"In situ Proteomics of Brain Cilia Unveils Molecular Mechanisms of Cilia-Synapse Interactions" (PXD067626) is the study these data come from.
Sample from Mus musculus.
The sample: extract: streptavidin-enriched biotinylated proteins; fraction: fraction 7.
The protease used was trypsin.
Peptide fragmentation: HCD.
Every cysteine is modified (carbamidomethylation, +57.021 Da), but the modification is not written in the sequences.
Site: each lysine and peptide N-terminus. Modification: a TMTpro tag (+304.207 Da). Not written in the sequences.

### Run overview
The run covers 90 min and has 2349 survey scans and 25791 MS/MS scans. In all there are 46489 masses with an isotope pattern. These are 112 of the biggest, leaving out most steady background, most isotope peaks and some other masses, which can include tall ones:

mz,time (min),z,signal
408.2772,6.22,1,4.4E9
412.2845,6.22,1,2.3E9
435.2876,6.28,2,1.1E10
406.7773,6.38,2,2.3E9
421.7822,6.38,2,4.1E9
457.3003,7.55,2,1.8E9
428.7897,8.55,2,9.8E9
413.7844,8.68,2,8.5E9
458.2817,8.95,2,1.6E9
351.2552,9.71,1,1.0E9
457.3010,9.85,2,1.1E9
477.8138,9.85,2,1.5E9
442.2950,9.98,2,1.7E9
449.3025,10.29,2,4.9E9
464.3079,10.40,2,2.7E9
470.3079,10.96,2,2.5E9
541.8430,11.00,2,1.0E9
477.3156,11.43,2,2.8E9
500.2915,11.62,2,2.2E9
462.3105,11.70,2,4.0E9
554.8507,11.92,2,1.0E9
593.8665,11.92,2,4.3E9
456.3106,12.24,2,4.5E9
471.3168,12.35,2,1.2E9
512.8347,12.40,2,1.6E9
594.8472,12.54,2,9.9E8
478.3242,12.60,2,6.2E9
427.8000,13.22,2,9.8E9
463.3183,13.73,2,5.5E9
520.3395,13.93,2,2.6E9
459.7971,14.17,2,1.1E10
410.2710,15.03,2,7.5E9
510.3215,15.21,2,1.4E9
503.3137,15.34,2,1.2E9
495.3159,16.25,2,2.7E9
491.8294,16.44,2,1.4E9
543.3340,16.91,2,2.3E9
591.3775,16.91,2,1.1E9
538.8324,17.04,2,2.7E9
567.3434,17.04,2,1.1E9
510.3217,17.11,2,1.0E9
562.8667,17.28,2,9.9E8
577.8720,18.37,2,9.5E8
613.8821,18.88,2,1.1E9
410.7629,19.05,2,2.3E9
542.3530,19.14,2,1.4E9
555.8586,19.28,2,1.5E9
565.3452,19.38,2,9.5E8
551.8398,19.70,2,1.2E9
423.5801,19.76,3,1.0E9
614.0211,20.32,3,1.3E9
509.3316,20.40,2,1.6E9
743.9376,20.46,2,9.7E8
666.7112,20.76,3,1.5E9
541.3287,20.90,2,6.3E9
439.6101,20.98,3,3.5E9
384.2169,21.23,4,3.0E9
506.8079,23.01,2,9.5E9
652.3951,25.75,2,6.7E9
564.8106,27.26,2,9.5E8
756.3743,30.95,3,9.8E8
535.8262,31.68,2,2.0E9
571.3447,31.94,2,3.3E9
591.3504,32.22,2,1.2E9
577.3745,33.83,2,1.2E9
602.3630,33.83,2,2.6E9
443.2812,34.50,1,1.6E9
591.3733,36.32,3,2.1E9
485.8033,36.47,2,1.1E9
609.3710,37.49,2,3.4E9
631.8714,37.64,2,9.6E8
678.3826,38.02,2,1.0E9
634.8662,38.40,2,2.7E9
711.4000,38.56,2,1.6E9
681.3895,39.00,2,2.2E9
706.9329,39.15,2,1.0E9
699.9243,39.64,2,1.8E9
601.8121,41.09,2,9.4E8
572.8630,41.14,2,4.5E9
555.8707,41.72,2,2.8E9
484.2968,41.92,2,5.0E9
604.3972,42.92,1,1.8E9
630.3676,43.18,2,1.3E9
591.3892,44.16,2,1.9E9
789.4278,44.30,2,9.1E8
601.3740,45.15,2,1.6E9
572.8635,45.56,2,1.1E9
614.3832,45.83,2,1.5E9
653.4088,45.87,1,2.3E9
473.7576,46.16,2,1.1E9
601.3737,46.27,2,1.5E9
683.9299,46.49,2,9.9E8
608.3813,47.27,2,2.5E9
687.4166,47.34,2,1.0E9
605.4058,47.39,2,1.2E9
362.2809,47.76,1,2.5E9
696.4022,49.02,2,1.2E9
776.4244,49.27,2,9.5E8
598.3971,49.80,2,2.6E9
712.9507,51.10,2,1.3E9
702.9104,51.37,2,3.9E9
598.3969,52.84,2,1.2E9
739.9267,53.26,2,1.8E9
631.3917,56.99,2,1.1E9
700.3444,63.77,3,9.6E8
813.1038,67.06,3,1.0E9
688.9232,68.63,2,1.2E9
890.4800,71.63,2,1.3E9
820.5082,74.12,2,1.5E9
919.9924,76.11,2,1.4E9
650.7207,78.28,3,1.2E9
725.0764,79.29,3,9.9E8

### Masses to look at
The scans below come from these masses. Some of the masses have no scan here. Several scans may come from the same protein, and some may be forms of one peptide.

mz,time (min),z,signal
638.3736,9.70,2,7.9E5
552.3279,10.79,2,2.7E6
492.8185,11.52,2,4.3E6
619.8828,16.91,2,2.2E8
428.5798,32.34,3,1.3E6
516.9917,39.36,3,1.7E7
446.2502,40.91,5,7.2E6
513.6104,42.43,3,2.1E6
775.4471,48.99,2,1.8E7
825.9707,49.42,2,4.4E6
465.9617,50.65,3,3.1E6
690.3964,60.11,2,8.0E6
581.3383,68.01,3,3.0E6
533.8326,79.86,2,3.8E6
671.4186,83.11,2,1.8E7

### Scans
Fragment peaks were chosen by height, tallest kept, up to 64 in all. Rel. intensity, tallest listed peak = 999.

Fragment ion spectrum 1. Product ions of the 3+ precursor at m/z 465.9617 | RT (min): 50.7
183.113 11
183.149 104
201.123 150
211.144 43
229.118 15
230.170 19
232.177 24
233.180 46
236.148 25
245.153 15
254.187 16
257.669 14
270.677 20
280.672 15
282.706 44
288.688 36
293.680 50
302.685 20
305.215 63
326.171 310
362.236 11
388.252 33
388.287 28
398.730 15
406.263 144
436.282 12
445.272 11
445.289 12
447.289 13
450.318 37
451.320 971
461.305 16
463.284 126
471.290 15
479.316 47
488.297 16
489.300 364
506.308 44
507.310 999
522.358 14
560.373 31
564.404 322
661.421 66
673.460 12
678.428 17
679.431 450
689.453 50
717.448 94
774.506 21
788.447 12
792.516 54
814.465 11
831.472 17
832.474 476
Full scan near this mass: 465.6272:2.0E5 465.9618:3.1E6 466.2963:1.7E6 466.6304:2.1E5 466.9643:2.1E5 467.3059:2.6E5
Candidates:
1. TTPLDLK (99%)
Source protein: E3 ubiquitin-protein ligase UBR4 (Ubr4, A2AN08)
Interpreted peaks: y1 +K at 451.320, y2 +L at 564.404, y2^2 at 282.706, y3 +D at 679.431, y4 +L at 792.516, y5^2 +P at 445.289, b1 +T at 406.263, b2 +T at 507.310, b4 +PL at 717.448, b5 +D at 832.474, y3-H2O at 661.421, y4-H2O at 774.506, y4-NH3^2 at 388.252, y5-H2O^2 at 436.282, b2-H2O at 489.300, b5-H2O at 814.465, a2 at 479.316, a4 at 689.453, internal-PL-CO at 183.149, internal-LD-CO at 201.123, internal-PL at 211.144, internal-LD at 229.118, internal-PLD at 326.171, cleaved tag at 305.215

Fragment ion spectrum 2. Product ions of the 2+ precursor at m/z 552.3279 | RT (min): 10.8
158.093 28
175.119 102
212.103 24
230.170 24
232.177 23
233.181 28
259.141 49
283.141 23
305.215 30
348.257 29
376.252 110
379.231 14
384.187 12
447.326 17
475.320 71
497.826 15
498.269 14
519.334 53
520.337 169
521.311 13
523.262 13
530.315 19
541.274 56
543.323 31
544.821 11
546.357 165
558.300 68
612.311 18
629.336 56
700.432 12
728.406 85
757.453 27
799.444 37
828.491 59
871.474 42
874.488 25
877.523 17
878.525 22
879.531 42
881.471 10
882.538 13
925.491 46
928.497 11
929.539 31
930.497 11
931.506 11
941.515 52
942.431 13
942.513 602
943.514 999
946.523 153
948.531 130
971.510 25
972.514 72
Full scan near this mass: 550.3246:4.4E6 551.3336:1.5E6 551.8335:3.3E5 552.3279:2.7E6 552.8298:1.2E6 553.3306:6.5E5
Candidates:
1. AVAPGGATR (99%)
Source protein: E3 ubiquitin-protein ligase UBR4 (Ubr4, A2AN08)
Interpreted peaks: y1 +R at 175.119, y6 at 558.300, y7 +A at 629.336, y8 +V at 728.406, b1 +A at 376.252, b2 +V at 475.320, b3 +A at 546.357, b5 +PG at 700.432, b6 +G at 757.453, b7 +A at 828.491, b8 +T at 929.539, y1-NH3 at 158.093, y2-NH3 at 259.141, y6-NH3 at 541.274, y7-NH3 at 612.311, a1 at 348.257, a2 at 447.326, p-H2O^2 at 543.323, internal-PGG at 212.103, internal-APGG at 283.141, internal-PGGAT at 384.187, cleaved tag at 305.215

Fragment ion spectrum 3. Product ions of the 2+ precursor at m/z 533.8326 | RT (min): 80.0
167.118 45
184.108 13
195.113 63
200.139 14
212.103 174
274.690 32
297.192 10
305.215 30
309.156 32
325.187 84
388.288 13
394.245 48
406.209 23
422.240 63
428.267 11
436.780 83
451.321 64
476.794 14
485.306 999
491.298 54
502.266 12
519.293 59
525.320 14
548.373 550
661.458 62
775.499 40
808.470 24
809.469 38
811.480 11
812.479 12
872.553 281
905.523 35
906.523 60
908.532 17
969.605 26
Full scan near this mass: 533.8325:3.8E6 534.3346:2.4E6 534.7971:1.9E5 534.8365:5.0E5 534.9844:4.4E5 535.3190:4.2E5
Candidates: unassigned

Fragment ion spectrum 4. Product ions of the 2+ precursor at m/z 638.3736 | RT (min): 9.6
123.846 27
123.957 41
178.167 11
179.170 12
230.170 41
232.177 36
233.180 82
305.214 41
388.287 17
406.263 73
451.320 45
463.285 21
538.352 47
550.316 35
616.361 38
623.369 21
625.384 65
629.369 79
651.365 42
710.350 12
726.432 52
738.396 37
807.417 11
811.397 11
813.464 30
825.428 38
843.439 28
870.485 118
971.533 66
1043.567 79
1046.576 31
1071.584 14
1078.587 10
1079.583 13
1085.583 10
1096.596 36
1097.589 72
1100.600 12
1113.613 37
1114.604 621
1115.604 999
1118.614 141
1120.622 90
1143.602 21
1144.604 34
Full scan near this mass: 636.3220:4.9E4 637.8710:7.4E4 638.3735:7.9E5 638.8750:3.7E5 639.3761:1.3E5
Candidates:
1. TGSTSSK (99%)
Source protein: E3 ubiquitin-protein ligase UBR4 (Ubr4, A2AN08) (or a close relative)
Interpreted peaks: y1 +K at 451.320, y2 +S at 538.352, y3 +S at 625.384, y4 +T at 726.432, y5 +S at 813.464, y6 +G at 870.485, b1 +T at 406.263, b2 +G at 463.285, b3 +S at 550.316, b4 +T at 651.365, b5 +S at 738.396, b6 +S at 825.428, b6-H2O at 807.417, a4 at 623.369, p-H2O^2 at 629.369, cleaved tag at 305.214

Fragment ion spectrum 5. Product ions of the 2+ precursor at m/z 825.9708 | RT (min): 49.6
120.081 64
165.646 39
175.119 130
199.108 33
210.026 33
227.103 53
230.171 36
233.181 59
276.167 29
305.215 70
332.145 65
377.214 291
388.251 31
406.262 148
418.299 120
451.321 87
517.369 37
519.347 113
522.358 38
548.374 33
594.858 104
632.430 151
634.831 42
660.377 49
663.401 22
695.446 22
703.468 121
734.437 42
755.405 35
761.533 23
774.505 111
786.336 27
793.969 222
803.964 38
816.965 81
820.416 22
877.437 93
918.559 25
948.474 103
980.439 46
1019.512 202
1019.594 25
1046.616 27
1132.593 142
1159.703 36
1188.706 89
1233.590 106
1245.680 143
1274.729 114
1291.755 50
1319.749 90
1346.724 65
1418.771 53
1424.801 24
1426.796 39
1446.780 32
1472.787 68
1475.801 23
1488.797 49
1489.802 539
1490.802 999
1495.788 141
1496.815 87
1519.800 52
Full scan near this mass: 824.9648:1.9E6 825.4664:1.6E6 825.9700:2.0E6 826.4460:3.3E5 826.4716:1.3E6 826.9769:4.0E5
Candidates:
1. TLLAAGSQLDTTR (99%)
Source protein: E3 ubiquitin-protein ligase UBR4 (Ubr4, A2AN08)
Interpreted peaks: y1 +R at 175.119, y2 +T at 276.167, y3 +T at 377.214, y7 at 820.416, y8 +G at 877.437, y9 +A at 948.474, y10 +A at 1019.512, y11 +L at 1132.593, y12 +L at 1245.680, b1 +T at 406.262, b2 +L at 519.347, b3 +L at 632.430, b4 +A at 703.468, b5 +A at 774.505, b7 +GS at 918.559, b8 +Q at 1046.616, b9 +L at 1159.703, b10 +D at 1274.729, p-H2O^2 at 816.965, cleaved tag at 305.215

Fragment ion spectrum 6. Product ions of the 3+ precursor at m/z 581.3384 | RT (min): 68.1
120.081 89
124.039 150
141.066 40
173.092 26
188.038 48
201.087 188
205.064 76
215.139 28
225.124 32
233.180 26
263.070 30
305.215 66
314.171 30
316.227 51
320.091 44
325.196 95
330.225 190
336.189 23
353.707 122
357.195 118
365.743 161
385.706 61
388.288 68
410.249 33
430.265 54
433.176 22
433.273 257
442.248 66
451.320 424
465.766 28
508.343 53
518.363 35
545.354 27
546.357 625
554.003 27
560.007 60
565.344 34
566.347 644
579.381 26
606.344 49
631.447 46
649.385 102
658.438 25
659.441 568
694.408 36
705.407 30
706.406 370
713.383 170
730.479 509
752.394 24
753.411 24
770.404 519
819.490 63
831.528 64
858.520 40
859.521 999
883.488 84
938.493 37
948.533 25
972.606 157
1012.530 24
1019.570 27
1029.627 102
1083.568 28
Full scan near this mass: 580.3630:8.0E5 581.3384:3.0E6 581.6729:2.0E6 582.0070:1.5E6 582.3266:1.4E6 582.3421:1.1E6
Candidates:
1. QLIAELGM[Oxidation]DK (99%)
Source protein: E3 ubiquitin-protein ligase UBR4 (Ubr4, A2AN08)
Interpreted peaks: y1 +K at 451.320, y2 +D at 566.347, y3 +M[Oxidation] at 713.383, y3^2 at 357.195, y4 +G at 770.404, y4^2 at 385.706, y5 +L at 883.488, y5^2 at 442.248, y6 +E at 1012.530, y7 +A at 1083.568, b1 +Q at 433.273, b2 +L at 546.357, b3 +I at 659.441, b4 +A at 730.479, b5 +E at 859.521, b6 +L at 972.606, b7 +G at 1029.627, y3-CH4SO at 649.385, y3-CH4SO^2 at 325.196, y4-CH4SO at 706.406, y4-H2O at 752.394, y4-CH4SO^2 at 353.707, y5-CH4SO at 819.490, y5-CH4SO^2 at 410.249, y6-CH4SO at 948.533, y7-CH4SO at 1019.570, a2 at 518.363, a3 at 631.447, a5 at 831.528, p-CH4SO^3 at 560.007, internal-AE-CO at 173.092, internal-AE at 201.087, internal-GM[Oxidation] at 205.064, internal-M[Oxidation]D at 263.070, internal-IAE at 314.171, internal-GM[Oxidation]D at 320.091, internal-LGM[Oxidation]D at 433.176, cleaved tag at 305.215

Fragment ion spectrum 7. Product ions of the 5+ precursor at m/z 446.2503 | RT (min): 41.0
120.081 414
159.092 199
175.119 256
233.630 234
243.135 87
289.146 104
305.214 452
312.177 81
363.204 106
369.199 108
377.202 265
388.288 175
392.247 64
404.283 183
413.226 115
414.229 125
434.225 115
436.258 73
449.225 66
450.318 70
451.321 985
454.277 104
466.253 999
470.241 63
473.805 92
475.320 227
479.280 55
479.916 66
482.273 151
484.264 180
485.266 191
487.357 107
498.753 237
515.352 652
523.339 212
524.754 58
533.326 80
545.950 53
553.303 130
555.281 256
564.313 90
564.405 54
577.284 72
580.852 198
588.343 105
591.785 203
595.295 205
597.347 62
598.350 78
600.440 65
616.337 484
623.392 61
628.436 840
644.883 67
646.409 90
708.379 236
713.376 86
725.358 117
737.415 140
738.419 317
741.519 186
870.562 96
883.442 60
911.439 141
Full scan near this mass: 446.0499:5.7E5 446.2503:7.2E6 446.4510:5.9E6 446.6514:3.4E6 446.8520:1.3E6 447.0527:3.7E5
Candidates:
1. SSHHWGADVRPELK (99%)
Source protein: Stearoyl-CoA desaturase 2 (Scd2, P13011)
Interpreted peaks: y1 +K at 451.321, y2 +L at 564.405, y5^2 +RPE at 473.805, y6^2 +V at 523.339, y7^2 +D at 580.852, y9^2 +GA at 644.883, b1 +S at 392.247, b2 +S at 479.280, b3 +H at 616.337, b4^2 +H at 377.202, b5^2 +W at 470.241, b6^2 +G at 498.753, b8^2 +AD at 591.785, b10^3 +VR at 479.916, b12^3 +PE at 555.281, a3 at 588.343, internal-VRPE at 482.273, W immonium at 159.092, cleaved tag at 305.214

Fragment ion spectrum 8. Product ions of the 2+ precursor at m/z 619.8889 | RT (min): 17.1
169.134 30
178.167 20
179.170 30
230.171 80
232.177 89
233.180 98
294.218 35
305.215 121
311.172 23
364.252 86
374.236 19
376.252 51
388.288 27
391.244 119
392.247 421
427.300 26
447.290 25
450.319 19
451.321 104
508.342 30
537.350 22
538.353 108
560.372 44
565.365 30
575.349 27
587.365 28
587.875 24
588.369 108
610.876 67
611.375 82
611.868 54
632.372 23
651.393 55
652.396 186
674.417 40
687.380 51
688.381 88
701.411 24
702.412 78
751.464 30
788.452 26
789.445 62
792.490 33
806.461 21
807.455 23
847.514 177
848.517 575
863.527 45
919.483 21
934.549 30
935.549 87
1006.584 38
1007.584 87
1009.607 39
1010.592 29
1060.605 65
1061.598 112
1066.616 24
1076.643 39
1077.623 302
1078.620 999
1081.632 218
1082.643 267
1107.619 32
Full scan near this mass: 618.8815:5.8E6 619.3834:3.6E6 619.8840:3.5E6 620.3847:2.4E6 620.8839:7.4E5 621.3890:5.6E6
Candidates:
1. AAAGGGVK (55%)
2. AAGNAVK (5%)
Different peptides fit this precursor.
Source protein: Predicted gene 8334 (Gm8334, A0ABA7IXC4), if the peptide is right
Interpreted peaks for the leading candidate: y1 +K at 451.321, y6 at 792.490, y7 +A at 863.527, b1 +A at 376.252, b2 +A at 447.290, b4 +AG at 575.349, b5 +G at 632.372, b7 +GV at 788.452, p-NH3^2 at 611.375, cleaved tag at 305.215

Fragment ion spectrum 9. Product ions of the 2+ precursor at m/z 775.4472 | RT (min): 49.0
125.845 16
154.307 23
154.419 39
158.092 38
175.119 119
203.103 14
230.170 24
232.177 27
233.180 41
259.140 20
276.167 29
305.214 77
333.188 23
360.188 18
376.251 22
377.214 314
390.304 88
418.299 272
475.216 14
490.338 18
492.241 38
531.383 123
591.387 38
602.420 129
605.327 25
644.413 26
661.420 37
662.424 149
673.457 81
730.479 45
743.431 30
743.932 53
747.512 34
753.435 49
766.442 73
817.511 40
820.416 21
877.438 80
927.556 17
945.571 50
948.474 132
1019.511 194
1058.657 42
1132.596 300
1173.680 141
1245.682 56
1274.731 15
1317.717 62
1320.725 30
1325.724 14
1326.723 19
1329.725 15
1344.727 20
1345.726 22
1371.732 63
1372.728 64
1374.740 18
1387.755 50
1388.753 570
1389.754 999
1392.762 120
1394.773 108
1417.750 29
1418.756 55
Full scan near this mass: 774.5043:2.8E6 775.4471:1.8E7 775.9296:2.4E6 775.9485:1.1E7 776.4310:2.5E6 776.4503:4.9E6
Against scan 5, the neutral mass is about 101.05 Da lighter. The peaks in common include that scan's y1, y2, y3, y7, y8, y9, y10 and y11. Moved by the same mass: that scan's b2 to 418.299 (b1 here), b3 to 531.383 (b2 here), b4 to 602.420 (b3 here), b5 to 673.457 (b4 here), b7 to 817.511 (b6 here).
Candidates:
1. LLAAGSQLDTTR (99%)
Source protein: E3 ubiquitin-protein ligase UBR4 (Ubr4, A2AN08)
Interpreted peaks: y1 +R at 175.119, y2 +T at 276.167, y3 +T at 377.214, y4 +D at 492.241, y5 +L at 605.327, y7 +SQ at 820.416, y8 +G at 877.438, y9 +A at 948.474, y10 +A at 1019.511, y11 +L at 1132.596, b1 +L at 418.299, b2 +L at 531.383, b3 +A at 602.420, b4 +A at 673.457, b5 +G at 730.479, b6 +S at 817.511, b7 +Q at 945.571, b8 +L at 1058.657, b9 +D at 1173.680, b10 +T at 1274.731, y1-NH3 at 158.092, y2-NH3 at 259.140, y3-NH3 at 360.188, y4-NH3 at 475.216, b7-H2O at 927.556, a1 at 390.304, p-H2O^2 at 766.442, internal-TT at 203.103, cleaved tag at 305.214

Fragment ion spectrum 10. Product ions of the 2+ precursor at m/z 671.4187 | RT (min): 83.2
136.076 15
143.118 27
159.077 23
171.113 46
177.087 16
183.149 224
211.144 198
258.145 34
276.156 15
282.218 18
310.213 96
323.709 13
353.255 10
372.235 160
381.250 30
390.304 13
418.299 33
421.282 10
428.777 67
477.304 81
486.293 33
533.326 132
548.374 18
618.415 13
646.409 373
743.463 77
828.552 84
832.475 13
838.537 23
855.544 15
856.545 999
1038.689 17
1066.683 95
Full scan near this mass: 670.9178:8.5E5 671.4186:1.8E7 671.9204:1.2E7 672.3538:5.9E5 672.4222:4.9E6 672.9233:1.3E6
Candidates:
1. IDLPLPIVAS (99%)
Source protein: E3 ubiquitin-protein ligase UBR4 (Ubr4, A2AN08)
Interpreted peaks: y2 +AS at 177.087, y3 +V at 276.156, y5 +PI at 486.293, b1 +I at 418.299, b2 +D at 533.326, b3 +L at 646.409, b4 +P at 743.463, b5 +L at 856.545, b7 +PI at 1066.683, y2-H2O at 159.077, y3-H2O at 258.145, b5-H2O at 838.537, a1 at 390.304, a3 at 618.415, a5 at 828.552, a7 at 1038.689, internal-VA-CO at 143.118, internal-VA at 171.113, internal-LP-CO at 183.149, internal-LP at 211.144, internal-PIV at 310.213, internal-PIVA at 381.250, internal-LPLP at 421.282

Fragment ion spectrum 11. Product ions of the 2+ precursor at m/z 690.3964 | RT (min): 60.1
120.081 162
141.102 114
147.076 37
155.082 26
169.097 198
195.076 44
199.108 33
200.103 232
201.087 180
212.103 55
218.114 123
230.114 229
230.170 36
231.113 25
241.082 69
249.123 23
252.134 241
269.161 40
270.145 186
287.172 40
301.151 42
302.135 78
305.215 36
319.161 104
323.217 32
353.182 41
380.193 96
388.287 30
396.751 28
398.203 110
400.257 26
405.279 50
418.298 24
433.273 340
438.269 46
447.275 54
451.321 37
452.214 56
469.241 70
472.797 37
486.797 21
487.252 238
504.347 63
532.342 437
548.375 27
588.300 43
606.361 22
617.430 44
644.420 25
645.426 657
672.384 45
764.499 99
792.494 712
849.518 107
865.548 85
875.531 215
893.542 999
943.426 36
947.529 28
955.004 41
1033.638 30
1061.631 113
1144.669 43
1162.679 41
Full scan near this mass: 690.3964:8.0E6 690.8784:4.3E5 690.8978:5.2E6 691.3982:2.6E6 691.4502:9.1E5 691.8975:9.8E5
Candidates:
1. QVLFTPATQA (99%)
Source protein: E3 ubiquitin-protein ligase UBR4 (Ubr4, A2AN08)
Interpreted peaks: y2 +QA at 218.114, y3 +T at 319.161, y5 +PA at 487.252, y6 +T at 588.300, y9 +VLF at 947.529, b1 +Q at 433.273, b2 +V at 532.342, b3 +L at 645.426, b4 +F at 792.494, b5 +T at 893.542, b7 +PA at 1061.631, b8 +T at 1162.679, y2-H2O at 200.103, y2-NH3 at 201.087, y3-H2O at 301.151, y3-NH3 at 302.135, y5-H2O at 469.241, b5-H2O at 875.531, b8-H2O at 1144.669, a1 at 405.279, a2 at 504.347, a3 at 617.430, a4 at 764.499, a5 at 865.548, a7 at 1033.638, internal-PA-CO at 141.102, internal-PA at 169.097, internal-TP at 199.108, internal-TQ-H2O at 212.103, internal-TQ at 230.114, internal-FT-H2O at 231.113, internal-FT at 249.123, internal-TPA-H2O at 252.134, internal-TPA at 270.145, internal-PATQ at 398.203, F immonium at 120.081, cleaved tag at 305.215

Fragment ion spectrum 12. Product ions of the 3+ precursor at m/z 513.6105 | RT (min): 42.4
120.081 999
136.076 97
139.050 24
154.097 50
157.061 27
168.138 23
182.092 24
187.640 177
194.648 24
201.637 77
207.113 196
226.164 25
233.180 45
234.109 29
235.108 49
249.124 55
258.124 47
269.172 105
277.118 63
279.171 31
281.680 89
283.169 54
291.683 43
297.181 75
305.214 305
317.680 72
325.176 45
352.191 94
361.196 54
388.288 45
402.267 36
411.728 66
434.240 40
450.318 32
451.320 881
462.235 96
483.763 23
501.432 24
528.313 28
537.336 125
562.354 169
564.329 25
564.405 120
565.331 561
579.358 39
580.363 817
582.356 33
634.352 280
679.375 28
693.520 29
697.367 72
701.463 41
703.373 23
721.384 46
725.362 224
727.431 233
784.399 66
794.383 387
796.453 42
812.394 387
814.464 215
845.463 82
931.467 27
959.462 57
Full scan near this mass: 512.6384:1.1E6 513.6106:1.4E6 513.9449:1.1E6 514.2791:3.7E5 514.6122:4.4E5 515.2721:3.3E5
Candidates:
1. PYCSFEK (99%)
Source protein: E3 ubiquitin-protein ligase UBR4 (Ubr4, A2AN08)
Interpreted peaks: y1 +K at 451.320, y1^2 at 226.164, y2 +E at 580.363, y3 +F at 727.431, y4 +S at 814.464, b1 +P at 402.267, b2 +Y at 565.331, b3 +C at 725.362, b4 +S at 812.394, b5 +F at 959.462, y2-H2O at 562.354, y2-H2O^2 at 281.680, y4-H2O at 796.453, b4-H2O at 794.383, a2 at 537.336, a3 at 697.367, a4 at 784.399, a5 at 931.467, internal-SF-CO at 207.113, internal-SF at 235.108, internal-FE-CO at 249.124, internal-FE at 277.118, F immonium at 120.081, Y immonium at 136.076, cleaved tag at 305.214

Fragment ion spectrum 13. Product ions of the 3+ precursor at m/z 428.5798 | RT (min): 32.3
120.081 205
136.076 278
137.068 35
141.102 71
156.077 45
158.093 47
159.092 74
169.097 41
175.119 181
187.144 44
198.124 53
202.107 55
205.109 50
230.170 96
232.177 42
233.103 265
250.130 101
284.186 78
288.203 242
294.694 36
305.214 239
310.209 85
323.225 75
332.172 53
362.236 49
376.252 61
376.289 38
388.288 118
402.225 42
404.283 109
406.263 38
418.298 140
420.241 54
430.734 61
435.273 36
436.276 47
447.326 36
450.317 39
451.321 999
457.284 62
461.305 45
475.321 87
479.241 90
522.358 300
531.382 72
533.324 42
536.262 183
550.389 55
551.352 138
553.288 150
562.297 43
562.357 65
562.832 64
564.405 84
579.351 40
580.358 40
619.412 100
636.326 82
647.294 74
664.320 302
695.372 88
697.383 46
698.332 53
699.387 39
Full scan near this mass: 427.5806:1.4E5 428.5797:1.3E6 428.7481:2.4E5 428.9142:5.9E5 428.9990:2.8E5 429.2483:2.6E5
Candidates: no reliable match

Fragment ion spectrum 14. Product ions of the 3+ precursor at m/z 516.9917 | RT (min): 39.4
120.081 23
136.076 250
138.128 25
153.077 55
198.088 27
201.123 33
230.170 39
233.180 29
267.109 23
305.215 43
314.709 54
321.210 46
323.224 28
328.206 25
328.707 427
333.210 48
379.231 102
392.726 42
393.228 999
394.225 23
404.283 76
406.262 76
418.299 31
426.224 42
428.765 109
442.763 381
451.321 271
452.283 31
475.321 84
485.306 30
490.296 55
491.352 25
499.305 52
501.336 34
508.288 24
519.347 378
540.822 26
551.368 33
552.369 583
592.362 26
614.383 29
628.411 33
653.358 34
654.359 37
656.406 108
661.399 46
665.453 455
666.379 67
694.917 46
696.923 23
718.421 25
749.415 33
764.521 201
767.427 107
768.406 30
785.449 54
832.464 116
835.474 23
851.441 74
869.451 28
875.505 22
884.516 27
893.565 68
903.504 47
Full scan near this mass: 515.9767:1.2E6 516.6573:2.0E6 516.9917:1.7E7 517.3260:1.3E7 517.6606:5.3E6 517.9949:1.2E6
Candidates:
1. TLHEVITK (99%)
Source protein: Catenin delta-2 (Ctnnd2, O35927)
Interpreted peaks: y1 +K at 451.321, y2 +T at 552.369, y3 +I at 665.453, y4 +V at 764.521, y5 +E at 893.565, b1 +T at 406.262, b2 +L at 519.347, b3 +H at 656.406, b3^2 at 328.707, b4 +E at 785.449, b4^2 at 393.228, b5 +V at 884.516, b5^2 at 442.763, b6^2 +I at 499.305, b2-H2O at 501.336, b6-H2O^2 at 490.296, b7-H2O^2 at 540.822, a2 at 491.352, a3 at 628.411, internal-HE at 267.109, cleaved tag at 305.215

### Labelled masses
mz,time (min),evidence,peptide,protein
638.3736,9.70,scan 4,TGSTSSK,Ubr4 (or a close relative)
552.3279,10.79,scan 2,AVAPGGATR,Ubr4
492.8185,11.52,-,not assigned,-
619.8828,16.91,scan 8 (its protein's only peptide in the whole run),AAAGGGVK (uncertain),"Predicted gene 8334 (A0ABA7IXC4), if the peptide is right (rests on one peptide)"
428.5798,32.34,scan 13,not assigned,-
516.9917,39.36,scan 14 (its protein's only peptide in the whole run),TLHEVITK,Ctnnd2 (rests on one peptide)
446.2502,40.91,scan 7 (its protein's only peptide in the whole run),SSHHWGADVRPELK,Scd2 (rests on one peptide)
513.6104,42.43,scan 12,PYCSFEK,Ubr4
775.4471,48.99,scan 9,LLAAGSQLDTTR,Ubr4
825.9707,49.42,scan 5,TLLAAGSQLDTTR,Ubr4
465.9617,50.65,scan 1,TTPLDLK,Ubr4
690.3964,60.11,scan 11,QVLFTPATQA,Ubr4
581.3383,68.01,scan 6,QLIAELGM[Oxidation]DK,Ubr4
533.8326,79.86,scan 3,not assigned,-
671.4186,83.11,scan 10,IDLPLPIVAS,Ubr4

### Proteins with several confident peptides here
- Scans 1, 2, 4, 5, 6, 9, 10, 11 and 12: 9 peptides of E3 ubiquitin-protein ligase UBR4 (Ubr4, A2AN08). These scans cover residues 360-366, 972-984, 3024-3033, 3626-3635, 4113-4119, 4128-4137, 4637-4643 and 5067-5075 of its 5180 residues. 1 of the peptides could also come from a close relative.